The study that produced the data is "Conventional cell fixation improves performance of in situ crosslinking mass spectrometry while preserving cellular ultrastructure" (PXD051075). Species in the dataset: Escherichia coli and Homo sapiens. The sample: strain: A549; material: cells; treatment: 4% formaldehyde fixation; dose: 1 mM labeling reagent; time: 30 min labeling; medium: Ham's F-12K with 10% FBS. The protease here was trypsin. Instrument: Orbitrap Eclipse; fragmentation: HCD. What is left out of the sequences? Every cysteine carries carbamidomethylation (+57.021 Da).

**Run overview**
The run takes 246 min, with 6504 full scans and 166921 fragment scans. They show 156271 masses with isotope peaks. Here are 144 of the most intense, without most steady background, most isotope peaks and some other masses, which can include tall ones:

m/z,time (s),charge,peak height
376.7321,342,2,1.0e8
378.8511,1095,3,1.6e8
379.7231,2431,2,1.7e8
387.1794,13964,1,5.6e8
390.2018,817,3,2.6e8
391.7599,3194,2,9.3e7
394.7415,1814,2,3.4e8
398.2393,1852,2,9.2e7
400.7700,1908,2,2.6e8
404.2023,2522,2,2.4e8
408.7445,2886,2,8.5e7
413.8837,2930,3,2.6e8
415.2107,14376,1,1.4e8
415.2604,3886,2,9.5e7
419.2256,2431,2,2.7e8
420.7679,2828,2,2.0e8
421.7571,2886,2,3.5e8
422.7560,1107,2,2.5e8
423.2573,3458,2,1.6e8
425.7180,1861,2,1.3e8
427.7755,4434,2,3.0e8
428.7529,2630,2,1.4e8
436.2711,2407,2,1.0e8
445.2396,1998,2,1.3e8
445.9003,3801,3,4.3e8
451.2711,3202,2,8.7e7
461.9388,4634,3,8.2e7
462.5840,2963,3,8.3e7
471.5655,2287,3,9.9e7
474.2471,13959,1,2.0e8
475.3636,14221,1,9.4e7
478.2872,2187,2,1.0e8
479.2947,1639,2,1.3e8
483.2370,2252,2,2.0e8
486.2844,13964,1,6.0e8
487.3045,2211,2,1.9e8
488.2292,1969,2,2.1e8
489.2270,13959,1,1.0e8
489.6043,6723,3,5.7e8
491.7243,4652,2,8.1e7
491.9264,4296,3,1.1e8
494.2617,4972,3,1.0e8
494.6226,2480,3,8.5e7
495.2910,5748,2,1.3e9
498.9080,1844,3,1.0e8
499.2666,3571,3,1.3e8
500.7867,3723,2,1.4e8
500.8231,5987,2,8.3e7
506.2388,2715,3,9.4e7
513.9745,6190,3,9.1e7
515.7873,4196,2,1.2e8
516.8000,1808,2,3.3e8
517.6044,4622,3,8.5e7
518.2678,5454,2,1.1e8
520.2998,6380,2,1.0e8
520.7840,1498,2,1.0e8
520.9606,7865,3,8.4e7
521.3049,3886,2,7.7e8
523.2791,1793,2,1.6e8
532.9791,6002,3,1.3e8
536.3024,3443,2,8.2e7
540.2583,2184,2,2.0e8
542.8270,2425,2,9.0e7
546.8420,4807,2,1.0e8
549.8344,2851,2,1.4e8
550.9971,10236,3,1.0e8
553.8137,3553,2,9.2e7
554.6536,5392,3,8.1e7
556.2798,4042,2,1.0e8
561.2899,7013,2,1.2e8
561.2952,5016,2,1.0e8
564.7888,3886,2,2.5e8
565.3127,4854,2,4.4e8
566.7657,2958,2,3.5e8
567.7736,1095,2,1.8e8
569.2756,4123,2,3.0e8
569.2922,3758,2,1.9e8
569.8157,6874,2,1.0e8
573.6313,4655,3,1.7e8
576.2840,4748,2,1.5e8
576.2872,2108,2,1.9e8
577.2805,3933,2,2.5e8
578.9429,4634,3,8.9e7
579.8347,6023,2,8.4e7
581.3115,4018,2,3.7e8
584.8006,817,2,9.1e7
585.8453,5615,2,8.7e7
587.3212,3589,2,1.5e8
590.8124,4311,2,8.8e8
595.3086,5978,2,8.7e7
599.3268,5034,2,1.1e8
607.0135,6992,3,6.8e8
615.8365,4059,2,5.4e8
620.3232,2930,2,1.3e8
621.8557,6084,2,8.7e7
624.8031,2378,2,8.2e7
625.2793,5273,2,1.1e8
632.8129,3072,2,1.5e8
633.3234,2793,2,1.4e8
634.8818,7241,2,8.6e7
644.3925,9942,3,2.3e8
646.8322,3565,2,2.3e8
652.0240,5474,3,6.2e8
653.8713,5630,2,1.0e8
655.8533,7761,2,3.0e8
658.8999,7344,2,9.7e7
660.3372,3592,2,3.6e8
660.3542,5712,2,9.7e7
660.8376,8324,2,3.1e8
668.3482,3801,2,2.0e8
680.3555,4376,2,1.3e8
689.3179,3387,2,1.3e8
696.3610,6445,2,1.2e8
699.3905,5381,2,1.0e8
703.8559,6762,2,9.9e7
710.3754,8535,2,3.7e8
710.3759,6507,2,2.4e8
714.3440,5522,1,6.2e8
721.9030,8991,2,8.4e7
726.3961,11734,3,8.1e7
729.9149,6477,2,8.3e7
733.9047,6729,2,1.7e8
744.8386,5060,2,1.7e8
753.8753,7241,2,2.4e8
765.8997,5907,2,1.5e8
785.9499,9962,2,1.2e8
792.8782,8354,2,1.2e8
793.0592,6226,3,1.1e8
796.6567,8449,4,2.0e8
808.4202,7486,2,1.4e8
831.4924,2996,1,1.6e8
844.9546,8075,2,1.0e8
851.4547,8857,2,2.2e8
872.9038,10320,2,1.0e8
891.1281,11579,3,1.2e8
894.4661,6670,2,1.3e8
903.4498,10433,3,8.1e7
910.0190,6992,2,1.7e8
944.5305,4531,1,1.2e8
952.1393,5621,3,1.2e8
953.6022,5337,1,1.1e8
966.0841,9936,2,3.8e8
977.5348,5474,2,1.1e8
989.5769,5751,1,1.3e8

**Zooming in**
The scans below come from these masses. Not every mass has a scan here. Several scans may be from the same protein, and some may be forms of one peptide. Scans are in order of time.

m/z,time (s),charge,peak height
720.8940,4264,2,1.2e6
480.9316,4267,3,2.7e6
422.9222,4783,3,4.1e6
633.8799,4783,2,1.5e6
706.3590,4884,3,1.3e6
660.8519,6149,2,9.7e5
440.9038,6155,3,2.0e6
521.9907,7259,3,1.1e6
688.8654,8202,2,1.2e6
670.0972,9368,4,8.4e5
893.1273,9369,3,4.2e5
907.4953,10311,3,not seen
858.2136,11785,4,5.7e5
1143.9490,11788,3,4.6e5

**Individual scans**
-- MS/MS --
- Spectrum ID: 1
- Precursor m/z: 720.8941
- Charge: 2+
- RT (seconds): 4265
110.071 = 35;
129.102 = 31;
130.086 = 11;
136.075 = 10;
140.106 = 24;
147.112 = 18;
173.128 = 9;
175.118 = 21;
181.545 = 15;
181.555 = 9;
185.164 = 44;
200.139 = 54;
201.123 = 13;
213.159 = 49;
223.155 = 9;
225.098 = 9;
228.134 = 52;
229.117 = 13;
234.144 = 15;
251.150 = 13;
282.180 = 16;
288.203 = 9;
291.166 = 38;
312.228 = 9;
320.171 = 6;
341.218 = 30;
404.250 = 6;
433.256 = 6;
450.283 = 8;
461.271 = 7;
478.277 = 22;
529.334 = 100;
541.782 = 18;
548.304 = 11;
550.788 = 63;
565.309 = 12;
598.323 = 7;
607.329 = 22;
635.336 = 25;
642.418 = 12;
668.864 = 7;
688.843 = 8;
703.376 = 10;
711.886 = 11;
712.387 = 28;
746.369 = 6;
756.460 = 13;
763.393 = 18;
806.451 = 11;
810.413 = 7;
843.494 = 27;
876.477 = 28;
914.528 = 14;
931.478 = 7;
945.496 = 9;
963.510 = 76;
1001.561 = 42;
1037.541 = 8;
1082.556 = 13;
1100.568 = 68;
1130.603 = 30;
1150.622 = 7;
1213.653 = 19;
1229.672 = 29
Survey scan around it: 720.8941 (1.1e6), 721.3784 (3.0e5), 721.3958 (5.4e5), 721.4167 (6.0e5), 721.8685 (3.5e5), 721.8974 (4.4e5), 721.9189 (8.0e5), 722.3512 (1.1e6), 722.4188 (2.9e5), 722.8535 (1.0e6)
Explained peaks: 147.112 (y1 +K); 234.144 (y2 +S); 291.166 (y3 +G); 404.250 (y4 +I); 461.271 (y5 +G); 548.304 (y6 +S); 635.336 (y7 +S); 763.393 (y8 +Q); 876.477 (y9 +L); 963.510 (y10 +S); 1100.568 (y11 +H); 550.788 (y11^2); 1213.653 (y12 +L); 607.329 (y12^2); 228.134 (b2 +NL); 341.218 (b3 +L); 478.277 (b4 +H); 565.309 (b5 +S); 806.451 (b7 +LQ); 1037.541 (b10 +SSG); 1150.622 (b11 +I); 129.102 (y1-H2O); 130.086 (y1-NH3); 746.369 (y8-NH3); 945.496 (y10-H2O); 1082.556 (y11-H2O); 541.782 (y11-H2O^2); 598.323 (y12-H2O^2); 200.139 (a2); 450.283 (a4); 711.886 (precursor-H2O^2); 712.387 (precursor-NH3^2); 173.128 (internal-SL-CO); 201.123 (internal-SL); 223.155 (internal-LH-CO); 225.098 (internal-HS); 251.150 (internal-LH); 110.071 (imm H)
Candidates:
- NLLHSLQSSGIGSK - 0.99
From: Stalled ribosome sensor GCN1 (GCN1, Q92616)

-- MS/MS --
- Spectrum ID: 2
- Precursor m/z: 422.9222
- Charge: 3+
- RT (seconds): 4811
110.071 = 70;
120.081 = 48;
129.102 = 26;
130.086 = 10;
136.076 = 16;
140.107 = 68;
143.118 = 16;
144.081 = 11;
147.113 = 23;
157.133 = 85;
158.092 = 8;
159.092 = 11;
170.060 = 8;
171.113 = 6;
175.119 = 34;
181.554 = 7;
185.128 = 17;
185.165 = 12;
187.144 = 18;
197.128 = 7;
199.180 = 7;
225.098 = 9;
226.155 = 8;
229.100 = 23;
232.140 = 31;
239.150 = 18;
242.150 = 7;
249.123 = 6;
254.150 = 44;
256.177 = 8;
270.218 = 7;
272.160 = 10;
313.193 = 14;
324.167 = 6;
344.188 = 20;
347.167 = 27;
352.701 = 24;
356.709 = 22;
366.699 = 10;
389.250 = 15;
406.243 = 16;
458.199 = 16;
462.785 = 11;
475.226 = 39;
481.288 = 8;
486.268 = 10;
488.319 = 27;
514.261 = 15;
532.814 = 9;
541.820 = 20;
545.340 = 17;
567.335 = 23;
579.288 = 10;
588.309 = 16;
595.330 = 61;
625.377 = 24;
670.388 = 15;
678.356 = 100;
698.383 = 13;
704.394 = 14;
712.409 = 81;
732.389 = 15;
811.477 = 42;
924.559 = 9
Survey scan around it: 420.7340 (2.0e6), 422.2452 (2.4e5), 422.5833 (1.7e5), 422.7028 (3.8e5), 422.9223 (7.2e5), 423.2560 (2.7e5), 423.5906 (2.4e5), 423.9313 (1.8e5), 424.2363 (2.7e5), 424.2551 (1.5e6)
Explained peaks: 175.119 (y1 +R); 389.250 (y3 +TL); 488.319 (y4 +V); 625.377 (y5 +H); 313.193 (y5^2); 712.409 (y6 +S); 356.709 (y6^2); 811.477 (y7 +V); 406.243 (y7^2); 924.559 (y8 +L); 462.785 (y8^2); 541.820 (y10^2 +GT); 185.128 (b2 +AL); 242.150 (b3 +G); 158.092 (y1-NH3); 532.814 (y10-H2O^2); 157.133 (a2); 254.150 (internal-LGT-H2O); 272.160 (internal-LGT); 324.167 (internal-VSH); 110.071 (imm H)
Candidates:
- ALGTLVSHVTLR - 0.99
From: Stalled ribosome sensor GCN1 (GCN1, Q92616)

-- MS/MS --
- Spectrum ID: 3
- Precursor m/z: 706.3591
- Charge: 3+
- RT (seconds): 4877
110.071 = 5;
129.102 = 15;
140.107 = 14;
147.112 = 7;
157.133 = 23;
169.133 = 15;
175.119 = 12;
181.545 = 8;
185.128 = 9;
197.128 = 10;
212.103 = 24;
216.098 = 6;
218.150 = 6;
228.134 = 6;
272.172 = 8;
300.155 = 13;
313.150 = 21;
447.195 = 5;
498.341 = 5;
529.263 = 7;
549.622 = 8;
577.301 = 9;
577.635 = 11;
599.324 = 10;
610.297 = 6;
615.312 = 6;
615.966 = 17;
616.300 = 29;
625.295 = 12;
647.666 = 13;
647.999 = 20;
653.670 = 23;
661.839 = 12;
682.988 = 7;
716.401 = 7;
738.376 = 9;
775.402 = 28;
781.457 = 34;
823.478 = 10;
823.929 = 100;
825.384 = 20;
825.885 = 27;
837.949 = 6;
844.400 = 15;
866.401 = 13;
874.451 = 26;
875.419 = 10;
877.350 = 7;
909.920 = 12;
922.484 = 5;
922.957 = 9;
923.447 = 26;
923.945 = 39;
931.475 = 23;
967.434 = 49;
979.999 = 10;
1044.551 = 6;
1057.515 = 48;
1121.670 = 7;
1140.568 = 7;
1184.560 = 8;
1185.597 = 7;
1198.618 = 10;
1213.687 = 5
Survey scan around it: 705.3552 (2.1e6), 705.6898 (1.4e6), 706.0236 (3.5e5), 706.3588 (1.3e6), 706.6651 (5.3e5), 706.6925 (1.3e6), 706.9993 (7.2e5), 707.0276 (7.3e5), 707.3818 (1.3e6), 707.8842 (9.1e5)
Explained peaks: 175.119 (y1 +R); 272.172 (y2 +P); 498.341 (y4 +LL); 781.457 (y7 +GPE); 775.402 (y14^2); 823.929 (y15^2 +P); 874.451 (y16^2 +T); 931.475 (y17^2 +N); 979.999 (y18^2 +P); 653.670 (y18^3); 923.447 (b18^2); 922.957 (y17-NH3^2); 228.134 (a3); 313.150 (internal-PNT); 923.945 (b18^2 iso1)
Candidates:
- ASPNTPPGRVDEN[Deamidated]GPELLPR - 0.95
From: Stalled ribosome sensor GCN1 (GCN1, Q92616)

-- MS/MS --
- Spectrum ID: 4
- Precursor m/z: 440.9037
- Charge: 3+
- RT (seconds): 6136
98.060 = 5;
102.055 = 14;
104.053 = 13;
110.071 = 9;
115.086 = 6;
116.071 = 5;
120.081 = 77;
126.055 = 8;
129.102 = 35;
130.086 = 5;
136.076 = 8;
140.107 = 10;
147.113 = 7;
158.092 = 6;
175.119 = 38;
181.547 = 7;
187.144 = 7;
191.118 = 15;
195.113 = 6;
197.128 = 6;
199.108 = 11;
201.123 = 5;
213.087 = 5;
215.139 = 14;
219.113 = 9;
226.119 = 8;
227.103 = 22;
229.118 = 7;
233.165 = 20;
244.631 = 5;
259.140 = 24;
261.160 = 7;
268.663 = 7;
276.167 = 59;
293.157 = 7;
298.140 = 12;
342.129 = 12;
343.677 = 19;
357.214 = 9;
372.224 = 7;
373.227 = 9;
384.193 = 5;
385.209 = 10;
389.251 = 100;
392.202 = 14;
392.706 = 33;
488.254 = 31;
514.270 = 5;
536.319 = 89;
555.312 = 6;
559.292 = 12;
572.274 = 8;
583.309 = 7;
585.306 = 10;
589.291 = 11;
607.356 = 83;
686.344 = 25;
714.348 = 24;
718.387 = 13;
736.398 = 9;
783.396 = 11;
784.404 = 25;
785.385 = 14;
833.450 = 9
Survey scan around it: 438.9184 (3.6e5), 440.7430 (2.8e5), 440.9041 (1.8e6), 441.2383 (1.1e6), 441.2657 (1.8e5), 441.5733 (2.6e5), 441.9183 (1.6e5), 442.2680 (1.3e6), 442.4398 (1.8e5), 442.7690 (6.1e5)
Explained peaks: 175.119 (y1 +R); 276.167 (y2 +T); 389.251 (y3 +I); 536.319 (y4 +F); 268.663 (y4^2); 607.356 (y5 +A); 736.398 (y6 +E); 833.450 (y7 +P); 373.227 (b3 +MKI); 488.254 (b4 +D); 244.631 (b4^2); 585.306 (b5 +P); 293.157 (b5^2); 714.348 (b6 +E); 785.385 (b7 +A); 158.092 (y1-NH3); 259.140 (y2-NH3); 372.224 (y3-NH3); 718.387 (y6-H2O); 384.193 (b7-H2O^2); 514.270 (b9-H2O^2); 187.144 (internal-IT-CO); 191.118 (internal-AF-CO); 197.128 (internal-IT-H2O); 199.108 (internal-PE-CO); 201.123 (internal-ID-CO); 213.087 (internal-DP); 215.139 (internal-IT); 219.113 (internal-AF); 227.103 (internal-PE); 229.118 (internal-ID); 233.165 (internal-FI-CO); 261.160 (internal-FI); 298.140 (internal-PEA); 342.129 (internal-DPE); 357.214 (internal-KID); 102.055 (imm E); 104.053 (imm M); 120.081 (imm F)
Candidates:
- MKIDPEAFITR - 0.98
From: Stalled ribosome sensor GCN1 (GCN1, Q92616)

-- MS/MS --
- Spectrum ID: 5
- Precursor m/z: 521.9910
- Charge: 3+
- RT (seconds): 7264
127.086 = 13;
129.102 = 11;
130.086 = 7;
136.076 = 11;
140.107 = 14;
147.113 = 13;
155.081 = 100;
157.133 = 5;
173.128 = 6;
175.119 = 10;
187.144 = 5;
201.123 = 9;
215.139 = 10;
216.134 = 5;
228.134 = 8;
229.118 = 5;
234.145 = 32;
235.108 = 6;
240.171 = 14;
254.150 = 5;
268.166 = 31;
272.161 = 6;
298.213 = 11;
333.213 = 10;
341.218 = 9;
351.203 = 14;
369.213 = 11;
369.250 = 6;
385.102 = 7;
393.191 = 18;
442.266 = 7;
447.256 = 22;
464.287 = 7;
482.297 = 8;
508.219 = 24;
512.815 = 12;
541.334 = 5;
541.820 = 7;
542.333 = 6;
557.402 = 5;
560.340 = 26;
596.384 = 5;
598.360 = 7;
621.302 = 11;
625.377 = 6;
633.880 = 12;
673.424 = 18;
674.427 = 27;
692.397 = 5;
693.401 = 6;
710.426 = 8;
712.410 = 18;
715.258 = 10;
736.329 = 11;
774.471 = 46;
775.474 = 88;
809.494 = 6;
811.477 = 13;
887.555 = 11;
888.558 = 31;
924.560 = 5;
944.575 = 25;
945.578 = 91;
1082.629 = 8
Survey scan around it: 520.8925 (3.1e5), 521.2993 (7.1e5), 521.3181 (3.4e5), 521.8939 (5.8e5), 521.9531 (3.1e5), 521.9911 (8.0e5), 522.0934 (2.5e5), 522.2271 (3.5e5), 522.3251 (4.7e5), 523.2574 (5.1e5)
Explained peaks: 175.119 (y1 +R); 625.377 (y5); 712.410 (y6 +S); 811.477 (y7 +V); 924.560 (y8 +L); 1082.629 (y10 +GT); 541.820 (y10^2); 598.360 (y11^2 +L); 633.880 (y12^2 +A); 298.213 (b2 +LK[Propionyl]); 369.250 (b3 +A)
Candidates:
- LK[Propionyl]ALGTLVSHVTLR - 0.40
From: Stalled ribosome sensor GCN1 (GCN1, Q92616), if the peptide is right

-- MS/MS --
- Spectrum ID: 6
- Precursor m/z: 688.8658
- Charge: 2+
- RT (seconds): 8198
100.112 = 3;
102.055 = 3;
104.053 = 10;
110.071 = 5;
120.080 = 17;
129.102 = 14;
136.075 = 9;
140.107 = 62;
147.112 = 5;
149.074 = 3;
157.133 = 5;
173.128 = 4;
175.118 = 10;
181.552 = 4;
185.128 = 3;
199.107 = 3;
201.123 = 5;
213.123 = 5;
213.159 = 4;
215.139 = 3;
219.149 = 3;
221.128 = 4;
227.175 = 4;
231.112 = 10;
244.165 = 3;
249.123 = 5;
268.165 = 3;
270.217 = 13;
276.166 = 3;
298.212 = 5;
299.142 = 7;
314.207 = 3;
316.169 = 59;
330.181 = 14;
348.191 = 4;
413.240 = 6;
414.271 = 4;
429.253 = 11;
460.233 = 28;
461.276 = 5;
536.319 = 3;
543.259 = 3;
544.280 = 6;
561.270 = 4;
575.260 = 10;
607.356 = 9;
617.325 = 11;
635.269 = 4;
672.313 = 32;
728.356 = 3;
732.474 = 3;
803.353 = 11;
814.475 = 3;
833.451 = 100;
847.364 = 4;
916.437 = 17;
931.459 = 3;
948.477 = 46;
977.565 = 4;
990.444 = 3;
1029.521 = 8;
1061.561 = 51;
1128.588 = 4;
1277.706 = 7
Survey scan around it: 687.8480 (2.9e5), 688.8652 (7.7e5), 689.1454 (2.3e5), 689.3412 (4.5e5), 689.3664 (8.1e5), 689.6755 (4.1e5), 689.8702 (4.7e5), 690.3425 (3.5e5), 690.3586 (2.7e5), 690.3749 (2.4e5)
Compared with scan 4, this peptide measures about 56.03 Da heavier. The peaks in common include that scan's y1, y2, y4, y5 and y7. Shifted by that mass: scan 4's b3 to 429.253, b4 to 544.280.
Explained peaks: 175.118 (y1 +R); 276.166 (y2 +T); 536.319 (y4 +FI); 607.356 (y5 +A); 833.451 (y7 +PE); 948.477 (y8 +D); 1061.561 (y9 +I); 316.169 (b2 +MK[Propionyl]); 429.253 (b3 +I); 544.280 (b4 +D); 931.459 (y8-NH3); 299.142 (b2-NH3); 215.139 (internal-IT); 270.217 (internal-K[Propionyl]I-CO); 298.212 (internal-K[Propionyl]I); 413.240 (internal-K[Propionyl]ID); 102.055 (imm E); 104.053 (imm M); 120.080 (imm F)
Candidates:
- MK[Propionyl]IDPEAFITR - 0.90
From: Stalled ribosome sensor GCN1 (GCN1, Q92616)

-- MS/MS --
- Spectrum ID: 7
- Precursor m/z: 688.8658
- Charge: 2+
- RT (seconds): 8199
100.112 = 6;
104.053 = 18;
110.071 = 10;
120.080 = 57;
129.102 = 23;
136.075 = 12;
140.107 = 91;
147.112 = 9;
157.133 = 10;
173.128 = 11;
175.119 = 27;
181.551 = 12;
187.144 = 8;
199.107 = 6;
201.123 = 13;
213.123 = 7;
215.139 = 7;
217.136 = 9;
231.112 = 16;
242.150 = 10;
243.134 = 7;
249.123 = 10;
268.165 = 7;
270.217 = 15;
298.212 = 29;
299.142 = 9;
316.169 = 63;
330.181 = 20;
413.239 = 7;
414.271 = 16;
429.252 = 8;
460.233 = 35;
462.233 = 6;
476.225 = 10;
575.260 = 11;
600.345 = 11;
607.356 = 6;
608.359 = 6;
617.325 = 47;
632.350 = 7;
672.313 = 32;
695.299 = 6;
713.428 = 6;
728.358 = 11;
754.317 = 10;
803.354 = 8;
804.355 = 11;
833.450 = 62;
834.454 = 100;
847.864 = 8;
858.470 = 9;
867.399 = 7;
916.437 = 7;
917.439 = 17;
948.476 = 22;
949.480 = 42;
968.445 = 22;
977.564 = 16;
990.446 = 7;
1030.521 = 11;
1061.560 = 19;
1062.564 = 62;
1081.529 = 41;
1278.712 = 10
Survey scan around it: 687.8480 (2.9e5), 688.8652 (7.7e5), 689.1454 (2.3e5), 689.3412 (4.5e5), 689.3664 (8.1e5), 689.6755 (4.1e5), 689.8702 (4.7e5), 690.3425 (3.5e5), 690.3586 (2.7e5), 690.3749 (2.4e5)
The same precursor as scan 6 and at about the same time. The peaks in common include that scan's b2, b3, y1, y5, y7, y8 and y9.
Explained peaks: 175.119 (y1 +R); 607.356 (y5); 833.450 (y7 +PE); 948.476 (y8 +D); 1061.560 (y9 +I); 316.169 (b2 +MK[Propionyl]); 429.252 (b3 +I); 299.142 (b2-NH3); 413.239 (internal-K[Propionyl]ID); 104.053 (imm M); 120.080 (imm F)
Candidates:
- MK[Propionyl]IDPEAFITR - 0.90
From: Stalled ribosome sensor GCN1 (GCN1, Q92616)

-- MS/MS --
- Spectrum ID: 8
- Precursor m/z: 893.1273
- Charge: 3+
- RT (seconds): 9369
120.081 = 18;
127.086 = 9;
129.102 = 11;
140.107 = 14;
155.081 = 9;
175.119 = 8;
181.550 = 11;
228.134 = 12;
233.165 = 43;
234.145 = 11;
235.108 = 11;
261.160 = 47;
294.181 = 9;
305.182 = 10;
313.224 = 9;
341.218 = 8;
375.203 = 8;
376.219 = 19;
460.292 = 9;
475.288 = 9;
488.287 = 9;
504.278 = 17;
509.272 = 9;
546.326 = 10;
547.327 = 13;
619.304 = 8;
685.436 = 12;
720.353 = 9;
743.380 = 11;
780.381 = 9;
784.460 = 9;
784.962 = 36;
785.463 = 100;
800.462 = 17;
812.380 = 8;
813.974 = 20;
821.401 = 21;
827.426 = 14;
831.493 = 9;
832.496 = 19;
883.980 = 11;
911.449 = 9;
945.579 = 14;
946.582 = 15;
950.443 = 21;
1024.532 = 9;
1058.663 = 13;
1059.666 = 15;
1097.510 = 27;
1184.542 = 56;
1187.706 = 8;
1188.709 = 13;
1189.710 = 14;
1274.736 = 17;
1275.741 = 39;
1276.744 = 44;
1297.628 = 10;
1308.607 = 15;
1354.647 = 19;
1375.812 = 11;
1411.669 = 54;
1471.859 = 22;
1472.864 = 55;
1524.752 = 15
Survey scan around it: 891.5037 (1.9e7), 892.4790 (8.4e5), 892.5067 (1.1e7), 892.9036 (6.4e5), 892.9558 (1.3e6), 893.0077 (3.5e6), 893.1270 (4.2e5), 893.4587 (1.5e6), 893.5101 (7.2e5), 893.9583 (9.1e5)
Explained peaks: 175.119 (y1 +R); 685.436 (y6); 800.462 (y7 +N[Deamidated]); 743.380 (y13^2); 827.426 (y15^2 +PA); 812.380 (b7); 911.449 (b8 +V); 1024.532 (b9 +L)
Candidates:
- GLMELHMVLPAPDTDEKN[Deamidated]GLNLLR - 0.90
From: Stalled ribosome sensor GCN1 (GCN1, Q92616)

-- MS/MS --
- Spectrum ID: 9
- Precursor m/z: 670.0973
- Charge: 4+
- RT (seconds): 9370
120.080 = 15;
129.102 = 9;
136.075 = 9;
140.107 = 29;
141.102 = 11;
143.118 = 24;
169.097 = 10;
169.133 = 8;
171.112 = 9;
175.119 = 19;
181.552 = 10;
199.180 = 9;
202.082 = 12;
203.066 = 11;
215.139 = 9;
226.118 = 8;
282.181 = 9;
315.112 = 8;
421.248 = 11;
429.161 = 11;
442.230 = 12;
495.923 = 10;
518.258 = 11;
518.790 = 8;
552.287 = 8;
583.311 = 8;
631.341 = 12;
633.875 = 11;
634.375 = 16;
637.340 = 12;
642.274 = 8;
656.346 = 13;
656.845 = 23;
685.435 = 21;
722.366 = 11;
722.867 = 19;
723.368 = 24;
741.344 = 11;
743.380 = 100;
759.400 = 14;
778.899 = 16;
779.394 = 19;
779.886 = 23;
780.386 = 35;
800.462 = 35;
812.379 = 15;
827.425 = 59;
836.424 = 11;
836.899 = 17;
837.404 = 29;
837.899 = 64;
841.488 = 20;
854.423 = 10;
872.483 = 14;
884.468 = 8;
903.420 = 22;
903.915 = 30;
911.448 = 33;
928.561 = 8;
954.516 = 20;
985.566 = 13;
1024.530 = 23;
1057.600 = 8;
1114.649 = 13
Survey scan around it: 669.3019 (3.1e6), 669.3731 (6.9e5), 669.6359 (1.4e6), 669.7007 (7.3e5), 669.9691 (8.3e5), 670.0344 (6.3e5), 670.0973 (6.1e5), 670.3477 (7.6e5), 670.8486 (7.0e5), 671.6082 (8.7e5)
The same neutral mass as scan 8, in a different charge state and at about the same time. Recurring here: that scan's b7, b8, b9, y1, y6, y7, y13^2 and y15^2.
Explained peaks: 175.119 (y1 +R); 685.435 (y6); 800.462 (y7 +N[Deamidated]); 928.561 (y8 +K); 1057.600 (y9 +E); 637.340 (y11^2 +TD); 743.380 (y13^2 +PD); 495.923 (y13^3); 778.899 (y14^2 +A); 827.425 (y15^2 +P); 836.424 (y22^3); 171.112 (b2 +GL); 812.379 (b7); 911.448 (b8 +V); 1024.530 (b9 +L); 552.287 (b10-H2O^2); 143.118 (a2); 282.181 (internal-LPA); 429.161 (internal-PDTD); 779.394 (y14^2 iso1)
Candidates:
- GLMELHMVLPAPDTDEKN[Deamidated]GLNLLR - 0.98
From: Stalled ribosome sensor GCN1 (GCN1, Q92616)

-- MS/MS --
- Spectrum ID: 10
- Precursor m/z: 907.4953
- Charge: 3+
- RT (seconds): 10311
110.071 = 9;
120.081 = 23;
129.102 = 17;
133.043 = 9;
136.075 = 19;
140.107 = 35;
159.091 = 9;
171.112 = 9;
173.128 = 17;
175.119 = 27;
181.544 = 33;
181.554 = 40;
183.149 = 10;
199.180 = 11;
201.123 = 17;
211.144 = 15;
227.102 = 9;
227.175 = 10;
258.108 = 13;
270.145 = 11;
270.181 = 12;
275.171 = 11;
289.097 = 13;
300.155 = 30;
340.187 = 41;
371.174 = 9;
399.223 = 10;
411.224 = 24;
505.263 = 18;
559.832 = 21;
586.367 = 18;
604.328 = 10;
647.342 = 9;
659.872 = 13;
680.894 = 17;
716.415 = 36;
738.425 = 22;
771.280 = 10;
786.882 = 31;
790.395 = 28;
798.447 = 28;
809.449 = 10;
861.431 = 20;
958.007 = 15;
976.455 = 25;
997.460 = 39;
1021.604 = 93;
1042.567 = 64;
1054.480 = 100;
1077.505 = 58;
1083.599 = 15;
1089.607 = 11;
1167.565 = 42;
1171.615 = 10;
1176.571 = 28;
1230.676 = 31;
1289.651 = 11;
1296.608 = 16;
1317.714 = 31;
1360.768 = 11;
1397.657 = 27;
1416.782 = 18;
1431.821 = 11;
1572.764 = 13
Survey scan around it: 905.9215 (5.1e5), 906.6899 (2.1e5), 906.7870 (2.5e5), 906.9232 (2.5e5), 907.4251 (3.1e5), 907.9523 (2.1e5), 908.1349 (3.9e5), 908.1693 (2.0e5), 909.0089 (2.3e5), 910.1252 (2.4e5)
Explained peaks: 275.171 (y3 +AGK); 505.263 (y5 +TE); 604.328 (y6 +V); 790.395 (y8 +GE); 861.431 (y9 +A); 976.455 (y10 +D); 1077.505 (y11 +T); 1176.571 (y12 +V); 1289.651 (y13 +L); 201.123 (b2 +TV); 809.449 (b7); 1021.604 (b9 +VL); 559.832 (b10^2 +P); 1360.768 (b12 +LE); 680.894 (b12^2); 1431.821 (b13 +A); 716.415 (b13^2); 129.102 (y1-H2O); 173.128 (a2); 258.108 (internal-AGE); 340.187 (internal-PLE); 411.224 (internal-PLEA); 110.071 (imm H)
Candidates:
- TVLSSHK[Propionyl]VLPLEALVTDAGEVTEAGK - 0.75
From: Stalled ribosome sensor GCN1 (GCN1, Q92616), if the peptide is right

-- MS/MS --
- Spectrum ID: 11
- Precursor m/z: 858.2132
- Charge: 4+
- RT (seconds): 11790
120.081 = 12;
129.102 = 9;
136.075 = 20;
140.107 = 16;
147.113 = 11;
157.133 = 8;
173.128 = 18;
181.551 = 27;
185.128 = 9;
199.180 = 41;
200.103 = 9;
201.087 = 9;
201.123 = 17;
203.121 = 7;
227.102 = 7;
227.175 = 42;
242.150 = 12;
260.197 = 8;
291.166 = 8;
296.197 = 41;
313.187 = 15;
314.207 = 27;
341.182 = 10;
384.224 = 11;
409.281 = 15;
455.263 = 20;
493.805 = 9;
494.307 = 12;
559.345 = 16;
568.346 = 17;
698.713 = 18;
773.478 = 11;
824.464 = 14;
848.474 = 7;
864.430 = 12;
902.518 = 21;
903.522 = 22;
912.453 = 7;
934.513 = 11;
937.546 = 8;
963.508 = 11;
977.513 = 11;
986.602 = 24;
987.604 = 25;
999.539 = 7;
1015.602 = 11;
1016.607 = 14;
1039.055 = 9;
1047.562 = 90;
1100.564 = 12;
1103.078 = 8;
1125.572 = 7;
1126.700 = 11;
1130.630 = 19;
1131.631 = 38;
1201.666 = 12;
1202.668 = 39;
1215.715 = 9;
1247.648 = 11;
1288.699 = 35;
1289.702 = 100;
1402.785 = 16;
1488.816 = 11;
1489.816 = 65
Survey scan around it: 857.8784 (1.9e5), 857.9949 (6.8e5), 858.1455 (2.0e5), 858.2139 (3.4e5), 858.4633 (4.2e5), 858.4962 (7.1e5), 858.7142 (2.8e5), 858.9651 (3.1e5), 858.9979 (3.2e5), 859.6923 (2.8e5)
Explained peaks: 147.113 (y1 +K); 291.166 (y3 +GS); 963.508 (y10); 1100.564 (y11 +H); 848.474 (y16^2); 934.513 (y18^2 +AT); 1047.562 (y20^2 +PE); 698.713 (y20^3); 185.128 (b2 +AL); 313.187 (b3 +Q); 384.224 (b4 +A); 455.263 (b5 +A); 568.346 (b6 +I); 824.464 (b8 +QQ); 937.546 (b9 +L); 129.102 (y1-H2O); 1039.055 (y20-NH3^2); 1103.078 (y21-NH3^2); 157.133 (a2)
Candidates:
- ALQAAIQQLAEAQPEATAK[Propionyl]NLLHSLQSSGIGSK - 0.35
From: Stalled ribosome sensor GCN1 (GCN1, Q92616), if the peptide is right

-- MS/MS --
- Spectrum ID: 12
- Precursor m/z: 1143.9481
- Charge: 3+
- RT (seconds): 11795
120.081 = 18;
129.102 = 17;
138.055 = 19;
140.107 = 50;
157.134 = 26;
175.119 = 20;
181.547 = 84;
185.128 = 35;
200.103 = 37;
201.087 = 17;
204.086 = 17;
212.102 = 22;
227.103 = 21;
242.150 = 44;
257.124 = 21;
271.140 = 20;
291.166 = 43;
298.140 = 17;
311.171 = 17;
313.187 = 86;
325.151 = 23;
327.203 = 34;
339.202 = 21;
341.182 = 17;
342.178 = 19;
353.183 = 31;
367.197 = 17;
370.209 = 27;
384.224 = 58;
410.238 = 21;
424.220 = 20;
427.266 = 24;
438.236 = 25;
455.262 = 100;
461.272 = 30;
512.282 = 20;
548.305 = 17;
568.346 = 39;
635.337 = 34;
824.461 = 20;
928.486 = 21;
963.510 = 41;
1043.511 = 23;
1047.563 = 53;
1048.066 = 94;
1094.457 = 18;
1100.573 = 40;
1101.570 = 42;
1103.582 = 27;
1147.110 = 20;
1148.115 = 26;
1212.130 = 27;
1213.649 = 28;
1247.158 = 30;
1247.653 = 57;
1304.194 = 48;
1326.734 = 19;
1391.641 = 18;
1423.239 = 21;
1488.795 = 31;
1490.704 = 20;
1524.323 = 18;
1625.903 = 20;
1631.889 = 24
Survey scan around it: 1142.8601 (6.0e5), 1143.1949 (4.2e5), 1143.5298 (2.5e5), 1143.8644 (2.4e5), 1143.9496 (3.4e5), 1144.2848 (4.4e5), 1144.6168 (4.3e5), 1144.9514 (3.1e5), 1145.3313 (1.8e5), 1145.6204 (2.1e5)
Relative to scan 1, this peptide measures about 1989.05 Da heavier. Shared peaks include scan 1's y3, y5, y6, y7, y10, y11 and y12.
Explained peaks: 291.166 (y3 +GSK); 461.272 (y5 +GI); 548.305 (y6 +S); 635.337 (y7 +S); 963.510 (y10 +SLQ); 1100.573 (y11 +H); 1213.649 (y12 +L); 1326.734 (y13 +L); 1047.563 (y20^2); 1147.110 (y22^2 +AQ); 1247.158 (y24^2 +AE); 185.128 (b2 +AL); 313.187 (b3 +Q); 384.224 (b4 +A); 455.262 (b5 +A); 568.346 (b6 +I); 824.461 (b8 +QQ); 129.102 (y1-H2O); 1423.239 (y27-NH3^2); 367.197 (b4-NH3); 438.236 (b5-NH3); 157.134 (a2); 427.266 (a5); 271.140 (internal-QAA); 298.140 (internal-PEA); 370.209 (internal-IQQ); 1048.066 (y20^2 iso1); 1101.570 (y11 iso1); 1247.653 (y24^2 iso1)
Candidates:
- ALQAAIQQLAEAQPEATAK[Propionyl]NLLHSLQSSGIGSK - 0.85
From: Stalled ribosome sensor GCN1 (GCN1, Q92616)

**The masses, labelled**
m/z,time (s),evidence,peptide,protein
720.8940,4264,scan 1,NLLHSLQSSGIGSK,GCN1
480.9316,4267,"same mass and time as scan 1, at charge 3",NLLHSLQSSGIGSK,GCN1
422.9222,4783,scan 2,ALGTLVSHVTLR,GCN1
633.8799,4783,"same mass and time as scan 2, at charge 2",ALGTLVSHVTLR,GCN1
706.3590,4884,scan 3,ASPNTPPGRVDEN[Deamidated]GPELLPR,GCN1
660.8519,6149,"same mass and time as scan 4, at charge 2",MKIDPEAFITR,GCN1
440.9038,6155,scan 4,MKIDPEAFITR,GCN1
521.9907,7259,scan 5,LK[Propionyl]ALGTLVSHVTLR (only a guess),"GCN1, if the peptide is right"
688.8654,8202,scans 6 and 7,MK[Propionyl]IDPEAFITR,GCN1
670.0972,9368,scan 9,GLMELHMVLPAPDTDEKN[Deamidated]GLNLLR,GCN1
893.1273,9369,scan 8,GLMELHMVLPAPDTDEKN[Deamidated]GLNLLR,GCN1
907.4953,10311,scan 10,TVLSSHK[Propionyl]VLPLEALVTDAGEVTEAGK (uncertain),"GCN1, if the peptide is right"
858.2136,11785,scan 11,ALQAAIQQLAEAQPEATAK[Propionyl]NLLHSLQSSGIGSK (only a guess),"GCN1, if the peptide is right"
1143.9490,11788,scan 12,ALQAAIQQLAEAQPEATAK[Propionyl]NLLHSLQSSGIGSK,GCN1

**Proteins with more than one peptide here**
- Scans 1, 2, 3, 4, 6, 7, 8, 9 and 12: 6 peptides of Stalled ribosome sensor GCN1 (GCN1, Q92616). These scans cover residues 69-101, 694-704, 915-926, 1018-1037 and 1105-1128 of its 2671 residues. Scans 5, 10 and 11 may belong here too.